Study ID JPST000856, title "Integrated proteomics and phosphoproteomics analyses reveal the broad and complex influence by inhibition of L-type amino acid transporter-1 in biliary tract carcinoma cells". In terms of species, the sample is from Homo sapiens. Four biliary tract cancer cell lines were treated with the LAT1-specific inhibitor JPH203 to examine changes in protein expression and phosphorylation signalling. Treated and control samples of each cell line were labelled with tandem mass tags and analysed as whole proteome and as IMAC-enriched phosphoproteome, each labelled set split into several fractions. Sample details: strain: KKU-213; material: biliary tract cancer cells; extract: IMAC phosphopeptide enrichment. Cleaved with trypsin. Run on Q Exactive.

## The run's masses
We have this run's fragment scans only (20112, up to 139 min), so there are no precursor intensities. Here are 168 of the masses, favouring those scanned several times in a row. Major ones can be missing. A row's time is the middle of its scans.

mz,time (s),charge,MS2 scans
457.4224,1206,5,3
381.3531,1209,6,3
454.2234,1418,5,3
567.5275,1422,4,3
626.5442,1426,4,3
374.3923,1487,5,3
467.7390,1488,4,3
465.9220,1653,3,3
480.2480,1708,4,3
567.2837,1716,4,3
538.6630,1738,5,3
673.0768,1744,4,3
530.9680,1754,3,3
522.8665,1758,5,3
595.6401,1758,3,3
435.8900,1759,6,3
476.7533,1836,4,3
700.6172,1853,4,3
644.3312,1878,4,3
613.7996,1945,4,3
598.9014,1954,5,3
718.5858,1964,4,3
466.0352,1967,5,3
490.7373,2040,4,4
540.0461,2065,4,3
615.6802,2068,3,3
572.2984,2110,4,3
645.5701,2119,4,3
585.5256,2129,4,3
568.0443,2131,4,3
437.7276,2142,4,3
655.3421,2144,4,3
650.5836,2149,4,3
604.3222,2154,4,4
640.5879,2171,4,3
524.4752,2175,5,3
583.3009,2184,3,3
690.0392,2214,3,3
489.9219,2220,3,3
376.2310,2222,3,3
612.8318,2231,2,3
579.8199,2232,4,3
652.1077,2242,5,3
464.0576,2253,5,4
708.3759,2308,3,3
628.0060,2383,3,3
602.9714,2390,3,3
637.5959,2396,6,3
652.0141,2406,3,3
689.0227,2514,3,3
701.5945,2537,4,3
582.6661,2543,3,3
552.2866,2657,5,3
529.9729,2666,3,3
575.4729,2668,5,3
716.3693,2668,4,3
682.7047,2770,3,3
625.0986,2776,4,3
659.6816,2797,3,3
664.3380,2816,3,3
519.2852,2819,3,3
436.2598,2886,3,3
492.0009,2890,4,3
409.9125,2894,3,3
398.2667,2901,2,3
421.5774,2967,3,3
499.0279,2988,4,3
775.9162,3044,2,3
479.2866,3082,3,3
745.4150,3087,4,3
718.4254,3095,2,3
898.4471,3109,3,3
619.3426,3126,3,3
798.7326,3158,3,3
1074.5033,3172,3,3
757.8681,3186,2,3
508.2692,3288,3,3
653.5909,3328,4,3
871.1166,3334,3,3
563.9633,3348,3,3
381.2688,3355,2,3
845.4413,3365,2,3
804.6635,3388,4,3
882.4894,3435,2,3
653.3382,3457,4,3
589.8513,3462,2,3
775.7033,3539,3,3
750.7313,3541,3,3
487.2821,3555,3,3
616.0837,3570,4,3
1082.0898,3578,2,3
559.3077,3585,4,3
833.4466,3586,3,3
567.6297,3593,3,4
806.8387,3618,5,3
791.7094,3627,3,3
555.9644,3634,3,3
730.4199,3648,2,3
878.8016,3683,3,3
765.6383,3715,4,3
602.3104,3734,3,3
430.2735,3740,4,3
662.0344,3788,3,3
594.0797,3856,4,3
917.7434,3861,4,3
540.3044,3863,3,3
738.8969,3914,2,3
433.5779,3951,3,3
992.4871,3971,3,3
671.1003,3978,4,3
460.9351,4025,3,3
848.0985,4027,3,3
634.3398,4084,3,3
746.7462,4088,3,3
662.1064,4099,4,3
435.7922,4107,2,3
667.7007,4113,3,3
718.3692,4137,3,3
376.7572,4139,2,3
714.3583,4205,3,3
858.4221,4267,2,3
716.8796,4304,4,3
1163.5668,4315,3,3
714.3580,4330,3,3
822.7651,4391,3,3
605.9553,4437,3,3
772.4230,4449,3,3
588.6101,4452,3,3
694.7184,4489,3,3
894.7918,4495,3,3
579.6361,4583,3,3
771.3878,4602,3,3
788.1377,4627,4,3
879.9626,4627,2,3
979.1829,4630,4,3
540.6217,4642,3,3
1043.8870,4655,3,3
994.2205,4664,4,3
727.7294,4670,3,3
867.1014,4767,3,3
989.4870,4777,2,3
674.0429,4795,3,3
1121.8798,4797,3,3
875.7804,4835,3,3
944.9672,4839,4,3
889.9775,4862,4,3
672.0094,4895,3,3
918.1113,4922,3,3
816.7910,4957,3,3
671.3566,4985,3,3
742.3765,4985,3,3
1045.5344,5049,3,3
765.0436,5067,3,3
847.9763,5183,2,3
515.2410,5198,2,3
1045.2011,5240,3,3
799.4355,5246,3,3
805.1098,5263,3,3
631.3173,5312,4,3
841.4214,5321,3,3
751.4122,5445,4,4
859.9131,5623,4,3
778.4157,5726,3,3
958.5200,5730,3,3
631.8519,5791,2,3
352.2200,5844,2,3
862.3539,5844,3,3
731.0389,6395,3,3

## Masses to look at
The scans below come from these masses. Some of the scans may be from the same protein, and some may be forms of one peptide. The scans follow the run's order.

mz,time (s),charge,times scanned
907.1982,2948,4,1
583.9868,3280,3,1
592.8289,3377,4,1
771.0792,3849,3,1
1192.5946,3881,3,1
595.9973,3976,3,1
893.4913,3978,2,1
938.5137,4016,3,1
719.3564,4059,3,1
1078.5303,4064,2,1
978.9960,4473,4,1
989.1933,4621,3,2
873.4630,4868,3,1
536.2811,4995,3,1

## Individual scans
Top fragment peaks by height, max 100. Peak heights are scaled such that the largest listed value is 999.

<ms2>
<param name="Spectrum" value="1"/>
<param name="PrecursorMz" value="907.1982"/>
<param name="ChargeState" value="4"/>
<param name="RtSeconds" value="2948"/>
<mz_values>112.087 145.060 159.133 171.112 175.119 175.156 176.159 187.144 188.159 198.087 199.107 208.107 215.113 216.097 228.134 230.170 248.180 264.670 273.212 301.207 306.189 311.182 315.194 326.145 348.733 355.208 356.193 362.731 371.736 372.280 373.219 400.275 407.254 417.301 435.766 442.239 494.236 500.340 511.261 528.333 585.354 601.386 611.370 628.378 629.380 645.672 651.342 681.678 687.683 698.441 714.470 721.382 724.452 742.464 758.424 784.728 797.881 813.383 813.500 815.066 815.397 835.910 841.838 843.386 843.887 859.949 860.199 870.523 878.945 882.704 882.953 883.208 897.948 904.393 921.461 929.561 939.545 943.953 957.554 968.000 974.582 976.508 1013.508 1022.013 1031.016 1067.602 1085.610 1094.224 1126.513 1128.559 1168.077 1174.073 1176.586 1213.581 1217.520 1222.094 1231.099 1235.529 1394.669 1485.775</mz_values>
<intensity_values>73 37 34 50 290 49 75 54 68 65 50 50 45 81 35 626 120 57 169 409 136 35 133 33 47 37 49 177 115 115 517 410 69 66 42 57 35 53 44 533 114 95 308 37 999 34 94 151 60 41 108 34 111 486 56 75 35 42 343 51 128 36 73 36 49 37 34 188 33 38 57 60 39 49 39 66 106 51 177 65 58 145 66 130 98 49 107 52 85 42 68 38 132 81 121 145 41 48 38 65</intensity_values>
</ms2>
Potential peptides:
1) (tmt)-AVQTLAGSQPTSDK(tmt)PSQRPSESTNC(cam)S(ph)PTR (confidence 0.90)
From: Histone-lysine N-methyltransferase ASH1L (ASH1L, Q9NR48)
Fragment ions: 112.087 imm R-NH3 | 145.060 internal GS | 171.112 internal PT-CO | 175.119 y1 | 198.087 internal SQ-H2O | 199.107 internal PT | 216.097 internal SQ | 228.134 internal VQ | 230.170 intact tag | 273.212 a1 | 301.207 b1 | 355.208 y3-H2O | 356.193 y3-NH3 | 372.280 a2 | 373.219 y3 | 400.275 b2 | 442.239 y4-H3PO4 | 500.340 a3 | 528.333 b3 | 601.386 a4 | 611.370 b4-H2O | 629.380 b4 | 714.470 a5 | 724.452 b5-H2O | 742.464 b5 | 758.424 internal PTSDK(tmt) | 813.500 b6 | 843.386 y15-H3PO4(2+) | 843.887 y15-H3PO4(2+) M+1 | 870.523 b7 | 882.704 precursor-H3PO4(4+) | 882.953 precursor-H3PO4(4+) M+1 | 883.208 precursor-H3PO4(4+) M+2 | 904.393 y8-H3PO4 | 929.561 a8 | 939.545 b8-H2O | 957.554 b8 | 1022.013 y16-H3PO4(2+) | 1067.602 b9-H2O | 1085.610 b9 | 1217.520 y11-H3PO4 | 1222.094 y20-H3PO4(2+) | 1485.775 b13

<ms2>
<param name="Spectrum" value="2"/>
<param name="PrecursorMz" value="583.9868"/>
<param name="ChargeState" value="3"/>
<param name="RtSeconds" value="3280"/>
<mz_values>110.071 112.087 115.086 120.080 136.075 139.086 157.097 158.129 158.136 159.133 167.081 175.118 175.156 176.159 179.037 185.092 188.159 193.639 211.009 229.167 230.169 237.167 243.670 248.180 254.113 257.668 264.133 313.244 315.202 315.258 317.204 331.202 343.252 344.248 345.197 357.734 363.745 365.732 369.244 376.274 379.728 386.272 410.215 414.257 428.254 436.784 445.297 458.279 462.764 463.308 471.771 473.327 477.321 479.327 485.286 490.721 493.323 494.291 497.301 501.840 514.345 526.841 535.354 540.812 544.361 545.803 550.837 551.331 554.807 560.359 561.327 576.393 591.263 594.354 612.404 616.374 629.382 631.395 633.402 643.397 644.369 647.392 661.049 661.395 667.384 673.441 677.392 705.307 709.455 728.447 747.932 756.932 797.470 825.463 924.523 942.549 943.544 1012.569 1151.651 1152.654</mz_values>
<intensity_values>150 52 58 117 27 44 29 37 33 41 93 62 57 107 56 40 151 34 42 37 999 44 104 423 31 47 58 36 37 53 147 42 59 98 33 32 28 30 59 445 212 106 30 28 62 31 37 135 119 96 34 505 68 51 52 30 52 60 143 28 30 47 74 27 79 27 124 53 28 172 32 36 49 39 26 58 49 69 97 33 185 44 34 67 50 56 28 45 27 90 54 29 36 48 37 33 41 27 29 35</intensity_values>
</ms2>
Potential peptides:
1) (tmt)-RQFPPS(ph)PSAPK(tmt) (confidence 0.99)
From: Peroxisomal membrane protein PEX14 (PEX14, O75381)
Fragment ions: 112.087 imm R-NH3 | 120.080 imm F | 193.639 b1(2+) | 230.169 intact tag | 237.167 y2(2+) | 257.668 b2(2+) | 331.202 b3(2+) | 376.274 y1 | 379.728 b4(2+) | 386.272 b1 | 428.254 b5(2+) | 462.764 b6-H3PO4(2+) | 473.327 y2 | 497.301 b2-NH3 | 544.361 y3 | 554.807 b8-H3PO4(2+) | 631.395 y4 | 633.402 a3 | 644.369 b3-NH3 | 661.395 b3 | 728.447 y5 | 797.470 y6-H3PO4 | 924.523 b6-H3PO4

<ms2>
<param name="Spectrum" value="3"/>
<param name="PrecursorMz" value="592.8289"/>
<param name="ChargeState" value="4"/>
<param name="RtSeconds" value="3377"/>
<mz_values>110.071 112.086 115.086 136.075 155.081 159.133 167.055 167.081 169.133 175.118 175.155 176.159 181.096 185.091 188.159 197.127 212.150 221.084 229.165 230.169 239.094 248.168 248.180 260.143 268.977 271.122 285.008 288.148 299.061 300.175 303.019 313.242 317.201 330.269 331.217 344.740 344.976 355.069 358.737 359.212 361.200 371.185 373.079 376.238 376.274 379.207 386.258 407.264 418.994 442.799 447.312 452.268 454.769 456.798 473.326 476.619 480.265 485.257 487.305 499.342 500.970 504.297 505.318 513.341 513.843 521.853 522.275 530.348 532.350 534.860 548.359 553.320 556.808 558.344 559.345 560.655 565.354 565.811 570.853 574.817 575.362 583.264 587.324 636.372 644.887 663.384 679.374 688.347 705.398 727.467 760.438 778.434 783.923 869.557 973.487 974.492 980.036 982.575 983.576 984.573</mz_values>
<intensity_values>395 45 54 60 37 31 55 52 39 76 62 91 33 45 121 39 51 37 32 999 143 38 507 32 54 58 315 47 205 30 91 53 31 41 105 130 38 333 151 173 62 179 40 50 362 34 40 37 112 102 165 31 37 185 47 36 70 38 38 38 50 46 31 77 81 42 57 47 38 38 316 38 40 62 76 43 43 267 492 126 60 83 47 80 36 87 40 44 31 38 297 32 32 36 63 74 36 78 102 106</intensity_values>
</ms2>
Potential peptides:
1) (tmt)-EK(tmt)PVLN(deam)MRT(ph)PDTAK(tmt) (confidence 0.85)
2) something unlisted (confidence 0.15)
From: Chromatin assembly factor 1 subunit B (CHAF1B, Q13112)
Fragment ions: 112.086 imm R-NH3 | 230.169 intact tag | 331.217 a1 | 358.737 b2(2+) | 359.212 b1 | 376.274 y1 | 407.264 b3(2+) | 447.312 y2 | 456.798 b4(2+) | 476.619 b8(3+) | 513.341 b5(2+) | 513.843 b5(2+) M+1 | 530.348 y3-H2O | 548.359 y3 | 565.811 y8-H3PO4(2+) | 570.853 b6(2+) | 636.372 b7(2+) | 663.384 y4 | 760.438 y5

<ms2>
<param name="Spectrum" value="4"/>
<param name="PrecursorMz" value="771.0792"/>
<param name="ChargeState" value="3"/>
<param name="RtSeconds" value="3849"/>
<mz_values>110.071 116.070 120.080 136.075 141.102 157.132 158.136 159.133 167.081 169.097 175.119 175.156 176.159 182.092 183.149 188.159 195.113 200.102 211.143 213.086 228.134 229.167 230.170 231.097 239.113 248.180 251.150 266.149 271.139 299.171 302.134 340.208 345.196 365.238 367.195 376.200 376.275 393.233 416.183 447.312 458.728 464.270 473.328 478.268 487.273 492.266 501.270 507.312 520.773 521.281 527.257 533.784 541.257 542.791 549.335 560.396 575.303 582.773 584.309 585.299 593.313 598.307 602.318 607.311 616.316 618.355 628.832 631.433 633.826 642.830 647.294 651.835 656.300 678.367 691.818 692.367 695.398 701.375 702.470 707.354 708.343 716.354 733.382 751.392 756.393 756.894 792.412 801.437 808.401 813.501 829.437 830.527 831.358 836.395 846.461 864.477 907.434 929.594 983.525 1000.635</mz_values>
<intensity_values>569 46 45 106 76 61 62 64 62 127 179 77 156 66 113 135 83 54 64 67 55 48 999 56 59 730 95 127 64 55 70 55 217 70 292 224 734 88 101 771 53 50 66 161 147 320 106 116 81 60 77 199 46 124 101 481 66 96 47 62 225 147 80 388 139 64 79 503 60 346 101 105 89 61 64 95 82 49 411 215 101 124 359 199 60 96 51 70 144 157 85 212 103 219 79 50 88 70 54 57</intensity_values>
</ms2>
Potential peptides:
1) (tmt)-YRS(ph)DIHTEAVQAALAK(tmt) (confidence 0.95)
From: Disco-interacting protein 2 homolog B (DIP2B, Q9P265)
Fragment ions: 110.071 imm H | 136.075 imm Y | 200.102 internal QA | 213.086 internal TE-H2O | 228.134 internal VQ | 230.170 intact tag | 231.097 internal TE | 239.113 internal HT | 251.150 internal IH | 271.139 internal QAA | 299.171 internal AVQ | 302.134 internal TEA | 365.238 a1 | 367.195 b4-H3PO4(2+) | 376.275 y1 | 393.233 b1 | 416.183 b4(2+) | 447.312 y2 | 492.266 b6-H3PO4(2+) | 541.257 b6(2+) | 542.791 b7-H3PO4(2+) | 549.335 b2 | 560.396 y3 | 582.773 b7-H2O(2+) | 607.311 b8-H3PO4(2+) | 618.355 b3-H3PO4 | 631.433 y4 | 642.830 b9-H3PO4(2+) | 647.294 b8-H2O(2+) | 656.300 b8(2+) | 691.818 b9(2+) | 692.367 b10-H3PO4(2+) | 702.470 y5 | 733.382 b4-H3PO4 | 756.393 b11-H3PO4(2+) | 756.894 b11-H3PO4(2+) M+1 | 813.501 y6-NH3 | 830.527 y6 | 831.358 b4 | 846.461 b5-H3PO4 | 929.594 y7 | 983.525 b6-H3PO4 | 1000.635 y8

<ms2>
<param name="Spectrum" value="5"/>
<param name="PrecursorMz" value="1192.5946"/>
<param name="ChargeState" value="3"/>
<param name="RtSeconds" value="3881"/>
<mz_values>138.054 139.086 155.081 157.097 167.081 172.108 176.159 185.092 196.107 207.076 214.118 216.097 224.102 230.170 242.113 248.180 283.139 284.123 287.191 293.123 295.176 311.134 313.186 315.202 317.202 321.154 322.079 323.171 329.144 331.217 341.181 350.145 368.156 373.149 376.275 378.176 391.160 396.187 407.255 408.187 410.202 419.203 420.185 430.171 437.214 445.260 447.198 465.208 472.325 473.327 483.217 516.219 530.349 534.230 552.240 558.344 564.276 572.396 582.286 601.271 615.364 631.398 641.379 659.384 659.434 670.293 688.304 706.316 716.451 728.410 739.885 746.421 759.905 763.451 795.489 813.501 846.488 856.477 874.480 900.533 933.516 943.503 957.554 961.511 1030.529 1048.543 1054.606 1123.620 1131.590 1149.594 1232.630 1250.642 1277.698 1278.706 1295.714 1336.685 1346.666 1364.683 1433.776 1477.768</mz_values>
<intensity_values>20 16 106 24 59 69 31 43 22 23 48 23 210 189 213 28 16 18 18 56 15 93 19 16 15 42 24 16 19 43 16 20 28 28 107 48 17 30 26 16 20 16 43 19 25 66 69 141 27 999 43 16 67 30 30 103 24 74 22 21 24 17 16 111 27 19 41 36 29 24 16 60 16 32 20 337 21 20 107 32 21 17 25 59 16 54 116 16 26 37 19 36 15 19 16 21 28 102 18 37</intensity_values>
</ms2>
Potential peptides:
1) (tmt)-TNLTSQSSTTNLPGSPGSPGS(ph)PGSPGSPGSVPK(tmt) (confidence 0.60)
2) (tmt)-TNLTSQSSTTNLPGSPGSPGSPGS(ph)PGSPGSVPK(tmt) (confidence 0.20)
3) (tmt)-TNLTSQSSTTNLPGSPGS(ph)PGSPGSPGSPGSVPK(tmt) (confidence 0.10)
4) (tmt)-TNLTSQSSTTNLPGS(ph)PGSPGSPGSPGSPGSVPK(tmt) (confidence 0.10)
Positional isomers that this scan does not fully resolve.
From: Serine/threonine-protein phosphatase 4 regulatory subunit 3A (PPP4R3A, Q6IN85)
Fragment ions for the leading candidate: 155.081 internal PG | 157.097 internal SP-CO | 167.081 internal SP-H2O | 185.092 internal SP | 216.097 internal SQ | 224.102 internal PGS-H2O | 230.170 intact tag | 242.113 internal PGS | 322.079 internal PGS(ph) | 329.144 internal SPGS | 331.217 b1 | 341.181 internal PGSV | 376.275 y1 | 396.187 internal PGSPG | 407.255 y6(2+) | 445.260 b2 | 473.327 y2 | 483.217 internal PGSPGS | 530.349 a3 | 558.344 b3 | 572.396 y3 | 641.379 b4-H2O | 659.434 y4 | 716.451 y5 | 728.410 b5-H2O | 746.421 b5 | 759.905 y15-H3PO4(2+) | 795.489 y6-H2O | 813.501 y6 | 846.488 a6 | 856.477 b6-H2O | 874.480 b6 | 900.533 y7 | 933.516 a7 | 943.503 b7-H2O | 957.554 y8 | 961.511 b7 | 1030.529 b8-H2O | 1048.543 b8 | 1054.606 y9 | 1123.620 y10-H2O | 1131.590 b9-H2O | 1149.594 b9 | 1232.630 b10-H2O | 1250.642 b10 | 1277.698 y12-H2O | 1278.706 y12-H2O M+1 | 1295.714 y12 | 1336.685 a11 | 1346.666 b11-H2O | 1364.683 b11 | 1477.768 b12

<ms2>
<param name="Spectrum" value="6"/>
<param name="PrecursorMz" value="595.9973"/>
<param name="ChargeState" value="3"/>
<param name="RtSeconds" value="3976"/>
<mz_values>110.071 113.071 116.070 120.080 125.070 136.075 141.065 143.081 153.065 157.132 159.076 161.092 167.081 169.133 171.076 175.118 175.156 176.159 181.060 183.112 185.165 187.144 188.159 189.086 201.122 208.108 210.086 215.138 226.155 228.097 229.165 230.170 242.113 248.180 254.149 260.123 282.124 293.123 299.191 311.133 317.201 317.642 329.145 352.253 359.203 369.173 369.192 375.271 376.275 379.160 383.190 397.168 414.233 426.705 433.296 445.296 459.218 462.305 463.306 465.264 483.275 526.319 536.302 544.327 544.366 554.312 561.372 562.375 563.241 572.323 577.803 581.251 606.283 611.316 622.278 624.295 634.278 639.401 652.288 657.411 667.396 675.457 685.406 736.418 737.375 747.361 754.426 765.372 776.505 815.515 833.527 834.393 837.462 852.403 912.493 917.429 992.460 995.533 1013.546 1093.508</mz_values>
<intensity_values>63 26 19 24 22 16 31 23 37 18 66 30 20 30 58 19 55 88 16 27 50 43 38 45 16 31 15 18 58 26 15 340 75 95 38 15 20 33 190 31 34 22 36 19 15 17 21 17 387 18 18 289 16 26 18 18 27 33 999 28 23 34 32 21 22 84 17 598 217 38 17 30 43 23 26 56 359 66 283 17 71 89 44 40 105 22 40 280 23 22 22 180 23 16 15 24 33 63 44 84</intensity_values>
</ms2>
Potential peptides:
1) (tmt)-S(ph)PSAISTGTLVSK(tmt) (confidence 0.99)
From: Histone-lysine N-methyltransferase ASH1L (ASH1L, Q9NR48)
Fragment ions: 141.065 internal SA-H2O | 159.076 internal SA | 161.092 internal ST-CO | 171.076 internal ST-H2O | 183.112 internal IS-H2O | 187.144 internal TL-CO | 189.086 internal ST | 201.122 internal IS | 215.138 internal TL | 230.170 intact tag | 242.113 internal TGT-H2O | 260.123 internal TGT | 369.173 a1 | 376.275 y1 | 397.168 b1 | 445.296 y2-H2O | 463.306 y2 | 483.275 b3-H3PO4 | 544.366 y3-H2O | 554.312 b4-H3PO4 | 562.375 y3 | 563.241 b3-H2O | 581.251 b3 | 624.295 a4 | 634.278 b4-H2O | 652.288 b4 | 667.396 b5-H3PO4 | 675.457 y4 | 737.375 a5 | 747.361 b5-H2O | 754.426 b6-H3PO4 | 765.372 b5 | 776.505 y5 | 815.515 y6-H2O | 833.527 y6 | 834.393 b6-H2O | 852.403 b6 | 912.493 b8-H3PO4 | 992.460 b8-H2O | 1013.546 b9-H3PO4 | 1093.508 b9-H2O

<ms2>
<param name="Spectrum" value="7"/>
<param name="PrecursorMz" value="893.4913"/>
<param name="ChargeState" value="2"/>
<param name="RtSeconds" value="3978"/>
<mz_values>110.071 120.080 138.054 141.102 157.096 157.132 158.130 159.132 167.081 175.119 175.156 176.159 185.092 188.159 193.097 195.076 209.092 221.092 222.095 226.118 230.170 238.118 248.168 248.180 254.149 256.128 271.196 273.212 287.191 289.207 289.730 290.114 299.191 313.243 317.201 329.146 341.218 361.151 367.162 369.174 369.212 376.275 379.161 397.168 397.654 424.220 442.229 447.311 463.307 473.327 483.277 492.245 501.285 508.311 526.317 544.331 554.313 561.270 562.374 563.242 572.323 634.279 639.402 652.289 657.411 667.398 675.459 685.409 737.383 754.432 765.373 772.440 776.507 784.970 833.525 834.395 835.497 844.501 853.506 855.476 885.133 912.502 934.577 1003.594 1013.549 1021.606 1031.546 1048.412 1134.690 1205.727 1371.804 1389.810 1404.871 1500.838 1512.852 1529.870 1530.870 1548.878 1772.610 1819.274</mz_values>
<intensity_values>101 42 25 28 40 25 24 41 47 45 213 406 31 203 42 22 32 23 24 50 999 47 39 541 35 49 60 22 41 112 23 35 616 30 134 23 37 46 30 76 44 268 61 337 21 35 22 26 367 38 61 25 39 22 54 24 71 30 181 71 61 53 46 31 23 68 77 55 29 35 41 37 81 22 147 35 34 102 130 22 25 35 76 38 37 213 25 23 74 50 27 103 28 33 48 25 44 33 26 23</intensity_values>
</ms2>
The same neutral mass as scan 6, at another charge and at about the same time. Recurring here: scan 6's b4, b5, y1, y2, y3, y4, y5 and y6.
Potential peptides:
1) (tmt)-S(ph)PSAISTGTLVSK(tmt) (confidence 0.99)
From: Histone-lysine N-methyltransferase ASH1L (ASH1L, Q9NR48)
Fragment ions: 230.170 intact tag | 238.118 internal PSA-H2O | 256.128 internal PSA | 369.174 a1 | 369.212 internal PSAI | 376.275 y1 | 397.168 b1 | 463.307 y2 | 483.277 b3-H3PO4 | 554.313 b4-H3PO4 | 562.374 y3 | 563.242 b3-H2O | 634.279 b4-H2O | 652.289 b4 | 667.398 b5-H3PO4 | 675.459 y4 | 737.383 a5 | 754.432 b6-H3PO4 | 765.373 b5 | 776.507 y5 | 833.525 y6 | 834.395 b6-H2O | 844.501 precursor-H3PO4(2+) | 855.476 b7-H3PO4 | 912.502 b8-H3PO4 | 934.577 y7 | 1003.594 y8-H2O | 1013.549 b9-H3PO4 | 1021.606 y8 | 1134.690 y9 | 1205.727 y10 | 1371.804 y12-H2O | 1389.810 y12

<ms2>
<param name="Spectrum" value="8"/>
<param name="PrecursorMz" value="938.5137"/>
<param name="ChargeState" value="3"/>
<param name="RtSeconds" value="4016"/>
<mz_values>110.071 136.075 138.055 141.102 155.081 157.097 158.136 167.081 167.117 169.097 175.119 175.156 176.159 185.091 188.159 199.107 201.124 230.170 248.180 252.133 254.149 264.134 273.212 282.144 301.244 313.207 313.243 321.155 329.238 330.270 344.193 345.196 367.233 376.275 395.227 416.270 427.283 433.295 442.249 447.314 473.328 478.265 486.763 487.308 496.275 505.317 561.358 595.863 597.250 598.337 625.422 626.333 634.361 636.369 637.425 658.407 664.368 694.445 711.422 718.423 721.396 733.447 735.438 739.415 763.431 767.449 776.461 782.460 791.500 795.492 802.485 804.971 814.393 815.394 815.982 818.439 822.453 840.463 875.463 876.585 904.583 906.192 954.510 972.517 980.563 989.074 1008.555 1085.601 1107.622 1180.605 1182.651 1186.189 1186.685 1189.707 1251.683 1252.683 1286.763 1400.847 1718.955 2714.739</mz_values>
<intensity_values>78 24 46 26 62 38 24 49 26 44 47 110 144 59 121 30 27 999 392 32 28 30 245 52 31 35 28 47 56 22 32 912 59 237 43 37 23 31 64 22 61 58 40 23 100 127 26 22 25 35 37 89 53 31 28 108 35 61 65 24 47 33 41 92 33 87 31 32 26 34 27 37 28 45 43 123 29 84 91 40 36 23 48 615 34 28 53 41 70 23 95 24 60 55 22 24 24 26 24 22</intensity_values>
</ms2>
Potential peptides:
1) (tmt)-DPPSITPAVK(tmt)S(ph)PLPGPSEEK(tmt) (confidence 0.99)
From: Chromatin assembly factor 1 subunit B (CHAF1B, Q13112)
Fragment ions: 141.102 internal PA-CO | 155.081 internal PG | 157.097 internal PS-CO | 167.081 internal PS-H2O | 169.097 internal PA | 185.091 internal PS | 199.107 internal TP | 201.124 internal SI | 230.170 intact tag | 252.133 internal PGP | 264.134 internal PPS-H2O | 282.144 internal PPS | 345.196 b1 | 376.275 y1 | 395.227 internal PPSI | 442.249 b2 | 486.763 y7(2+) | 487.308 y2-H2O | 496.275 internal PPSIT | 505.317 y2 | 597.250 internal PGPSEE | 598.337 a4 | 625.422 internal PAVK(tmt) | 626.333 b4 | 634.361 y3 | 711.422 a5 | 721.396 y4 | 739.415 b5 | 767.449 b11-H3PO4(2+) | 804.971 y11-H3PO4(2+) | 815.982 b12-H3PO4(2+) | 818.439 y5 | 822.453 b6-H2O | 840.463 b6 | 875.463 y6 | 954.510 y7-H2O | 972.517 y7 | 980.563 a8 | 989.074 y15-H3PO4(2+) | 1008.555 b8 | 1085.601 y8 | 1107.622 b9 | 1182.651 y9 | 1186.189 y19-H3PO4(2+) | 1186.685 y19-H3PO4(2+) M+1 | 1251.683 y10-H3PO4 | 1252.683 y10-H3PO4 M+1

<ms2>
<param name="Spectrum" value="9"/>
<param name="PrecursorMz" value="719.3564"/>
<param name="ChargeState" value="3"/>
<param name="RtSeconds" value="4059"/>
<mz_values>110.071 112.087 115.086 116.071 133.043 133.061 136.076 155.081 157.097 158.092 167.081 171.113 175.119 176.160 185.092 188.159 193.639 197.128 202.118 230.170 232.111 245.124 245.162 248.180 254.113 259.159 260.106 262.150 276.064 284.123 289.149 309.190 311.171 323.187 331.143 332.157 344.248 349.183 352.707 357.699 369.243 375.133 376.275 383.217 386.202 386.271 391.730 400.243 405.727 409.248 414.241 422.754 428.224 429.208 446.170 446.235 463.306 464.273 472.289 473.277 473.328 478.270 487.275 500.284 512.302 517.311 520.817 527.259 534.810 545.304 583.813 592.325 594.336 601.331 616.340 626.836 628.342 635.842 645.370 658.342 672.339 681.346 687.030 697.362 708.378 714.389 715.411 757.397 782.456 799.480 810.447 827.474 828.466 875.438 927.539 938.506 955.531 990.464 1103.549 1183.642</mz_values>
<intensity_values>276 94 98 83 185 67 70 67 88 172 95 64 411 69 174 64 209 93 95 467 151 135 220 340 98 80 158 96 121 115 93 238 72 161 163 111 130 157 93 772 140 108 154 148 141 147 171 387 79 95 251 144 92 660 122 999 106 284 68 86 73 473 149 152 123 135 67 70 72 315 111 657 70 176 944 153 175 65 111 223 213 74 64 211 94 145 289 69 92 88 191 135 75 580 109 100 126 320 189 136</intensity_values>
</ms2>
Potential peptides:
1) (tmt)-RMQS(ph)LQLDC(cam)VAVPSSR (confidence 0.99)
From: Receptor-interacting serine/threonine-protein kinase 1 (RIPK1, Q13546)
Fragment ions: 112.087 imm R-NH3 | 133.043 imm C(cam) | 157.097 internal PS-CO | 158.092 y1-NH3 | 167.081 internal PS-H2O | 171.113 internal VA | 175.119 y1 | 185.092 internal PS | 193.639 b1(2+) | 197.128 internal VP | 230.170 intact tag | 232.111 internal MQ-CO | 245.124 y2-NH3 | 259.159 b2(2+) | 260.106 internal MQ | 262.150 y2 | 276.064 internal DC(cam) | 323.187 b3(2+) | 331.143 internal C(cam)VA | 332.157 y3-NH3 | 349.183 y3 | 357.699 b4-H3PO4(2+) | 375.133 internal DC(cam)V | 386.271 b1 | 414.241 b5-H3PO4(2+) | 428.224 y4-H2O | 429.208 y4-NH3 | 446.170 internal DC(cam)VA | 446.235 y4 | 478.270 b6-H3PO4(2+) | 500.284 b2-NH3 | 517.311 b2 | 527.259 b6(2+) | 534.810 b7-H3PO4(2+) | 545.304 y5 | 592.325 b8-H3PO4(2+) | 616.340 y6 | 628.342 b3-NH3 | 645.370 b3 | 672.339 b9-H3PO4(2+) | 714.389 b4-H3PO4 | 715.411 y7 | 757.397 b11-H3PO4(2+) | 827.474 b5-H3PO4 | 875.438 y8 | 955.531 b6-H3PO4 | 990.464 y9 | 1103.549 y10 | 1183.642 b8-H3PO4

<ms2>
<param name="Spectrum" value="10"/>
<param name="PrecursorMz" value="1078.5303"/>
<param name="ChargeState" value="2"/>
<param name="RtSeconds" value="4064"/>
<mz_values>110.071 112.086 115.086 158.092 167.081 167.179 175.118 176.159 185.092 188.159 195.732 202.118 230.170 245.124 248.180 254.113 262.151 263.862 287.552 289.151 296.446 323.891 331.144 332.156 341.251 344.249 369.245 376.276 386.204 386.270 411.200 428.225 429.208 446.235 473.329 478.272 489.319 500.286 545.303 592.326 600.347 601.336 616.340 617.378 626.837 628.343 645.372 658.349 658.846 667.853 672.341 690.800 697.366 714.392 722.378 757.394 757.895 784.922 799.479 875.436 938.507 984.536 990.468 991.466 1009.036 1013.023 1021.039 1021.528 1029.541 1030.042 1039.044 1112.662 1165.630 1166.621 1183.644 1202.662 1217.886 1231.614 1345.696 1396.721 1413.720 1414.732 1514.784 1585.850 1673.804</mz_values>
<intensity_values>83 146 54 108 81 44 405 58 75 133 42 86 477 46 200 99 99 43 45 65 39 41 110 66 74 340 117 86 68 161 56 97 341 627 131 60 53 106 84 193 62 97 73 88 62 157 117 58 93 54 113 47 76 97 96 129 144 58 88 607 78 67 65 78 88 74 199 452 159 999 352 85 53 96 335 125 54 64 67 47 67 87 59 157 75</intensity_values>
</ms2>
The same neutral mass as scan 9, at another charge and at about the same time. Recurring here: scan 9's b3, y1, y2, y4, y5, y6, y8 and y9.
Potential peptides:
1) (tmt)-RMQS(ph)LQLDC(cam)VAVPSSR (confidence 0.99)
From: Receptor-interacting serine/threonine-protein kinase 1 (RIPK1, Q13546)
Fragment ions: 112.086 imm R-NH3 | 158.092 y1-NH3 | 175.118 y1 | 230.170 intact tag | 245.124 y2-NH3 | 262.151 y2 | 331.144 internal C(cam)VA | 332.156 y3-NH3 | 386.270 b1 | 428.225 y4-H2O | 429.208 y4-NH3 | 446.235 y4 | 489.319 a2 | 500.286 b2-NH3 | 545.303 y5 | 592.326 b8-H3PO4(2+) | 616.340 y6 | 617.378 a3 | 628.343 b3-NH3 | 645.372 b3 | 672.341 b9-H3PO4(2+) | 714.392 b4-H3PO4 | 757.394 b11-H3PO4(2+) | 757.895 b11-H3PO4(2+) M+1 | 875.436 y8 | 990.468 y9 | 991.466 b15(2+) | 1029.541 precursor-H3PO4(2+) | 1183.644 b8-H3PO4 | 1231.614 y11 | 1413.720 y13-H3PO4 | 1414.732 y13-H3PO4 M+1

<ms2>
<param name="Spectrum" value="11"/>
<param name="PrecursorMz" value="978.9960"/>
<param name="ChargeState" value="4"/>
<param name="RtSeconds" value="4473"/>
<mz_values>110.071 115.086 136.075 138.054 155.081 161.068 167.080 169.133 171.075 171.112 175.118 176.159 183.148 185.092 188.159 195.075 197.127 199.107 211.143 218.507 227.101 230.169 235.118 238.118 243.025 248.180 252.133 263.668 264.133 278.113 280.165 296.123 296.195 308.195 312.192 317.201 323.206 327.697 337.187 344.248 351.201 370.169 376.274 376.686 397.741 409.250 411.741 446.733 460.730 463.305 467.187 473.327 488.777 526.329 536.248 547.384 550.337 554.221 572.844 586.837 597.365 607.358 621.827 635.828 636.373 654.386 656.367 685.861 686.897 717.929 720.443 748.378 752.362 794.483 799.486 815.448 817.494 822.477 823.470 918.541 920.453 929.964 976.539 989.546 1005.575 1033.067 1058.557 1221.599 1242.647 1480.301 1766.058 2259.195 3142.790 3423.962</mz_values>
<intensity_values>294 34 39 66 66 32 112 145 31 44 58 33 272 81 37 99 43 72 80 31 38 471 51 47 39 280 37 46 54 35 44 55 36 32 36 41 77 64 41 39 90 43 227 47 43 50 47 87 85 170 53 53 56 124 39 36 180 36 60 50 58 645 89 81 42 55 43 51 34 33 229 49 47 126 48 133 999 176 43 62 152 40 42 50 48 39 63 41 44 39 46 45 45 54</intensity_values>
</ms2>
Potential peptides:
1) (tmt)-RAS(ph)AGPAPGPVVTAEGLHPSLPS(ph)PTGNSTPLGSSK(tmt) (confidence 0.60)
2) (tmt)-RAS(ph)AGPAPGPVVTAEGLHPS(ph)LPSPTGNSTPLGSSK(tmt) (confidence 0.30)
3) (tmt)-RAS(ph)AGPAPGPVVTAEGLHPSLPSPT(ph)GNSTPLGSSK(tmt) (confidence 0.10)
Positional isomers that this scan does not fully resolve.
From: TBC1 domain family member 10B (TBC1D10B, Q4KMP7)
Fragment ions for the leading candidate: 110.071 imm H | 155.081 internal GP | 167.080 internal PS-H2O | 169.133 internal PV-CO | 171.112 internal GL | 183.148 internal LP-CO | 185.092 internal PS | 197.127 internal PV | 199.107 internal PT | 211.143 internal LP | 230.169 intact tag | 235.118 internal HP | 252.133 internal PGP | 263.668 b3-H3PO4(2+) | 296.195 internal PVV | 312.192 internal TPL | 327.697 b5-H3PO4(2+) | 351.201 internal PGPV | 370.169 internal PTGN | 376.274 y1 | 376.686 b5(2+) | 409.250 y6(2+) | 411.741 b7-H3PO4(2+) | 460.730 b7(2+) | 463.305 y2 | 488.777 b9-H3PO4(2+) | 526.329 b3-H3PO4 | 550.337 y3 | 586.837 b11-H3PO4(2+) | 597.365 b4-H3PO4 | 607.358 y4 | 635.828 b11(2+) | 636.373 b12-H3PO4(2+) | 654.386 b5-H3PO4 | 686.897 b13-H3PO4(2+) | 720.443 y5 | 748.378 y20(3+) | 752.362 b5 | 799.486 y6-H2O | 815.448 b16-H3PO4(2+) | 817.494 y6 | 822.477 b7-H3PO4 | 918.541 y7 | 920.453 b7 | 1005.575 y8

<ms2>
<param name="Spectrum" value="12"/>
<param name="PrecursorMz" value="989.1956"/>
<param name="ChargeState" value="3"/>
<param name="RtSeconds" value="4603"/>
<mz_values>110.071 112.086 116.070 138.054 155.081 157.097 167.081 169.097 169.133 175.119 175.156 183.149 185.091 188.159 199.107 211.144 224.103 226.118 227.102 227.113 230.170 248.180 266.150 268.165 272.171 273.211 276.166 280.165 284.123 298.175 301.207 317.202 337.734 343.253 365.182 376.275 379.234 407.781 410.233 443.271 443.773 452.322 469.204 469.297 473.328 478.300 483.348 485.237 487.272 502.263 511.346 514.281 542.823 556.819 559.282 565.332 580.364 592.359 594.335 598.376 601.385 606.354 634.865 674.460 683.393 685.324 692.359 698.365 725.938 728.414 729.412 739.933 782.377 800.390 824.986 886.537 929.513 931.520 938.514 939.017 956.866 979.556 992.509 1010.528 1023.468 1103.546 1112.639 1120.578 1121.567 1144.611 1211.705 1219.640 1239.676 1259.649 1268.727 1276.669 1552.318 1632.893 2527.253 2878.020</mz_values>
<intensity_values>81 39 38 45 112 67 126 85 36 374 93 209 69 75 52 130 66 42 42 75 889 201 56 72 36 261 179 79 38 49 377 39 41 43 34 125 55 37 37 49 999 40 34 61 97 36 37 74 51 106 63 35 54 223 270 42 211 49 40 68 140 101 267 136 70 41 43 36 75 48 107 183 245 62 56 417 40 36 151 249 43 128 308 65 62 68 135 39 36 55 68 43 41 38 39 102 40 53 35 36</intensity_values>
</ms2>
Potential peptides:
1) (tmt)-SK(tmt)PDPEVGPLLGVQPLPGS(ph)PTADR (confidence 0.99)
From: Zinc finger and BTB domain-containing protein 3 (ZBTB3, Q9H5J0)
Fragment ions: 112.086 imm R-NH3 | 175.119 y1 | 230.170 intact tag | 268.165 internal GPL | 317.202 b1 | 337.734 b2(2+) | 443.773 b4(2+) | 556.819 b6(2+) | 559.282 y5 | 606.354 b7(2+) | 634.865 b8(2+) | 674.460 b2 | 683.393 b9(2+) | 685.324 y7-H3PO4 | 739.933 b10(2+) | 782.377 y8-H3PO4 | 824.986 b12(2+) | 886.537 b4 | 992.509 y10-H3PO4 | 1112.639 b6 | 1120.578 y11-H3PO4 | 1211.705 b7 | 1219.640 y12-H3PO4 | 1268.727 b8 | 1276.669 y13-H3PO4

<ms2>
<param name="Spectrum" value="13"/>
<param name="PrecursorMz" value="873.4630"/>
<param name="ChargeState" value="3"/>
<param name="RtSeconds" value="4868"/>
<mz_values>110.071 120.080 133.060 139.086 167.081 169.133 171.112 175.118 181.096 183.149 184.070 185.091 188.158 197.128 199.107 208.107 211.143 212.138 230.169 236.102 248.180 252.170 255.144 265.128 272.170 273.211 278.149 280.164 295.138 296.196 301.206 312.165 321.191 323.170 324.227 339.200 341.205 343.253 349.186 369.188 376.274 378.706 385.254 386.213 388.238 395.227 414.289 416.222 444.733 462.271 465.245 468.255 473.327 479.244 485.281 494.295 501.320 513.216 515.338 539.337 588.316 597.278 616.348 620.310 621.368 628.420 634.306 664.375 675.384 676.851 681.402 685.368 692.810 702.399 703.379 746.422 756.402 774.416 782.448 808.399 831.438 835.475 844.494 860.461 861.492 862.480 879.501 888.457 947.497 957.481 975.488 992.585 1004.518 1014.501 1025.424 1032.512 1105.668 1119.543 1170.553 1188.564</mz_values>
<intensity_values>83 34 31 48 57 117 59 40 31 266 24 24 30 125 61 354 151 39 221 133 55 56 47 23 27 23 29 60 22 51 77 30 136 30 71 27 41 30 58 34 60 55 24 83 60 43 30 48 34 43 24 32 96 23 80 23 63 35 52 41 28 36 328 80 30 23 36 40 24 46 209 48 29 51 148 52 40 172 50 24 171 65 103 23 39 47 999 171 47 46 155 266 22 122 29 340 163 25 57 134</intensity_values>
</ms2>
Potential peptides: no confident match

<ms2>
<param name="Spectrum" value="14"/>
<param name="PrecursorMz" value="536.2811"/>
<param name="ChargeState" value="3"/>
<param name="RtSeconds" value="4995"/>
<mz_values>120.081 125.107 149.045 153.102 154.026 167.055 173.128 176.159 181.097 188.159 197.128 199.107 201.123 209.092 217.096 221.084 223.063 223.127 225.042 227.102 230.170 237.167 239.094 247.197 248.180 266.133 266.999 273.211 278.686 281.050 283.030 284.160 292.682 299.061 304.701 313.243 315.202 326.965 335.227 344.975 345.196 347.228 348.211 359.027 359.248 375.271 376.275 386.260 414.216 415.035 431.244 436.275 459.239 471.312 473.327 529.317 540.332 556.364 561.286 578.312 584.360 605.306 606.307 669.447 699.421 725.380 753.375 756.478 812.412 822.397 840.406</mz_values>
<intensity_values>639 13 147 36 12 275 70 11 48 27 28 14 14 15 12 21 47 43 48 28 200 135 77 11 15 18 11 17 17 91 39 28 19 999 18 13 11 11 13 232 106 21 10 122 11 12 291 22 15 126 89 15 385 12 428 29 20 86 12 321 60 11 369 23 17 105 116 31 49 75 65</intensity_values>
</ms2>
Potential peptides:
1) (tmt)-DNFFSLT(ph)PK(tmt) (confidence 0.99)
From: Shugoshin 2 (SGO2, Q562F6)
Fragment ions: 120.081 imm F | 173.128 internal SL-CO | 201.123 internal SL | 230.170 intact tag | 237.167 y2(2+) | 278.686 y3-H3PO4(2+) | 335.227 y4-H3PO4(2+) | 345.196 b1 | 359.248 y1-NH3 | 376.275 y1 | 431.244 a2 | 459.239 b2 | 473.327 y2 | 556.364 y3-H3PO4 | 578.312 a3 | 606.307 b3 | 669.447 y4-H3PO4 | 725.380 a4 | 753.375 b4 | 756.478 y5-H3PO4 | 812.412 a5 | 822.397 b5-H2O | 840.406 b5

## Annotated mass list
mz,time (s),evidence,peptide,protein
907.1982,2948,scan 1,(tmt)-AVQTLAGSQPTSDK(tmt)PSQRPSESTNC(cam)S(ph)PTR,ASH1L
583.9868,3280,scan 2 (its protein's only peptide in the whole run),(tmt)-RQFPPS(ph)PSAPK(tmt),PEX14 (rests on one peptide)
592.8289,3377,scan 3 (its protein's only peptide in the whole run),(tmt)-EK(tmt)PVLN(deam)MRT(ph)PDTAK(tmt),CHAF1B (rests on one peptide)
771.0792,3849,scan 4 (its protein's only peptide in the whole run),(tmt)-YRS(ph)DIHTEAVQAALAK(tmt),DIP2B (rests on one peptide)
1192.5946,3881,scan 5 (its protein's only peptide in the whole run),(tmt)-TNLTSQSSTTNLPGSPGSPGS(ph)PGSPGSPGSVPK(tmt) (site uncertain),PPP4R3A (rests on one peptide)
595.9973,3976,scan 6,(tmt)-S(ph)PSAISTGTLVSK(tmt),ASH1L
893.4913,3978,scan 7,(tmt)-S(ph)PSAISTGTLVSK(tmt),ASH1L
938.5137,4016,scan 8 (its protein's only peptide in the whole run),(tmt)-DPPSITPAVK(tmt)S(ph)PLPGPSEEK(tmt),CHAF1B (rests on one peptide)
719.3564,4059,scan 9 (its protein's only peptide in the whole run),(tmt)-RMQS(ph)LQLDC(cam)VAVPSSR,RIPK1 (rests on one peptide)
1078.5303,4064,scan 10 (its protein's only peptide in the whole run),(tmt)-RMQS(ph)LQLDC(cam)VAVPSSR,RIPK1 (rests on one peptide)
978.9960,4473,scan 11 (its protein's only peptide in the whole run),(tmt)-RAS(ph)AGPAPGPVVTAEGLHPSLPS(ph)PTGNSTPLGSSK(tmt) (site uncertain),TBC1D10B (rests on one peptide)
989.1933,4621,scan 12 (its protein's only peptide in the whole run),(tmt)-SK(tmt)PDPEVGPLLGVQPLPGS(ph)PTADR,ZBTB3 (rests on one peptide)
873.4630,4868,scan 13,unlabelled,-
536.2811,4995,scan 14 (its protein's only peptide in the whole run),(tmt)-DNFFSLT(ph)PK(tmt),SGO2 (rests on one peptide)

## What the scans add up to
- Scans 1, 6 and 7: 2 peptides of Histone-lysine N-methyltransferase ASH1L (ASH1L, Q9NR48). These scans cover residues 22-34 and 1656-1684 of its 2969 residues.
- Scans 3 and 8: 2 peptides of Chromatin assembly factor 1 subunit B (CHAF1B, Q13112). These scans cover residues 386-399 and 448-467 of its 559 residues.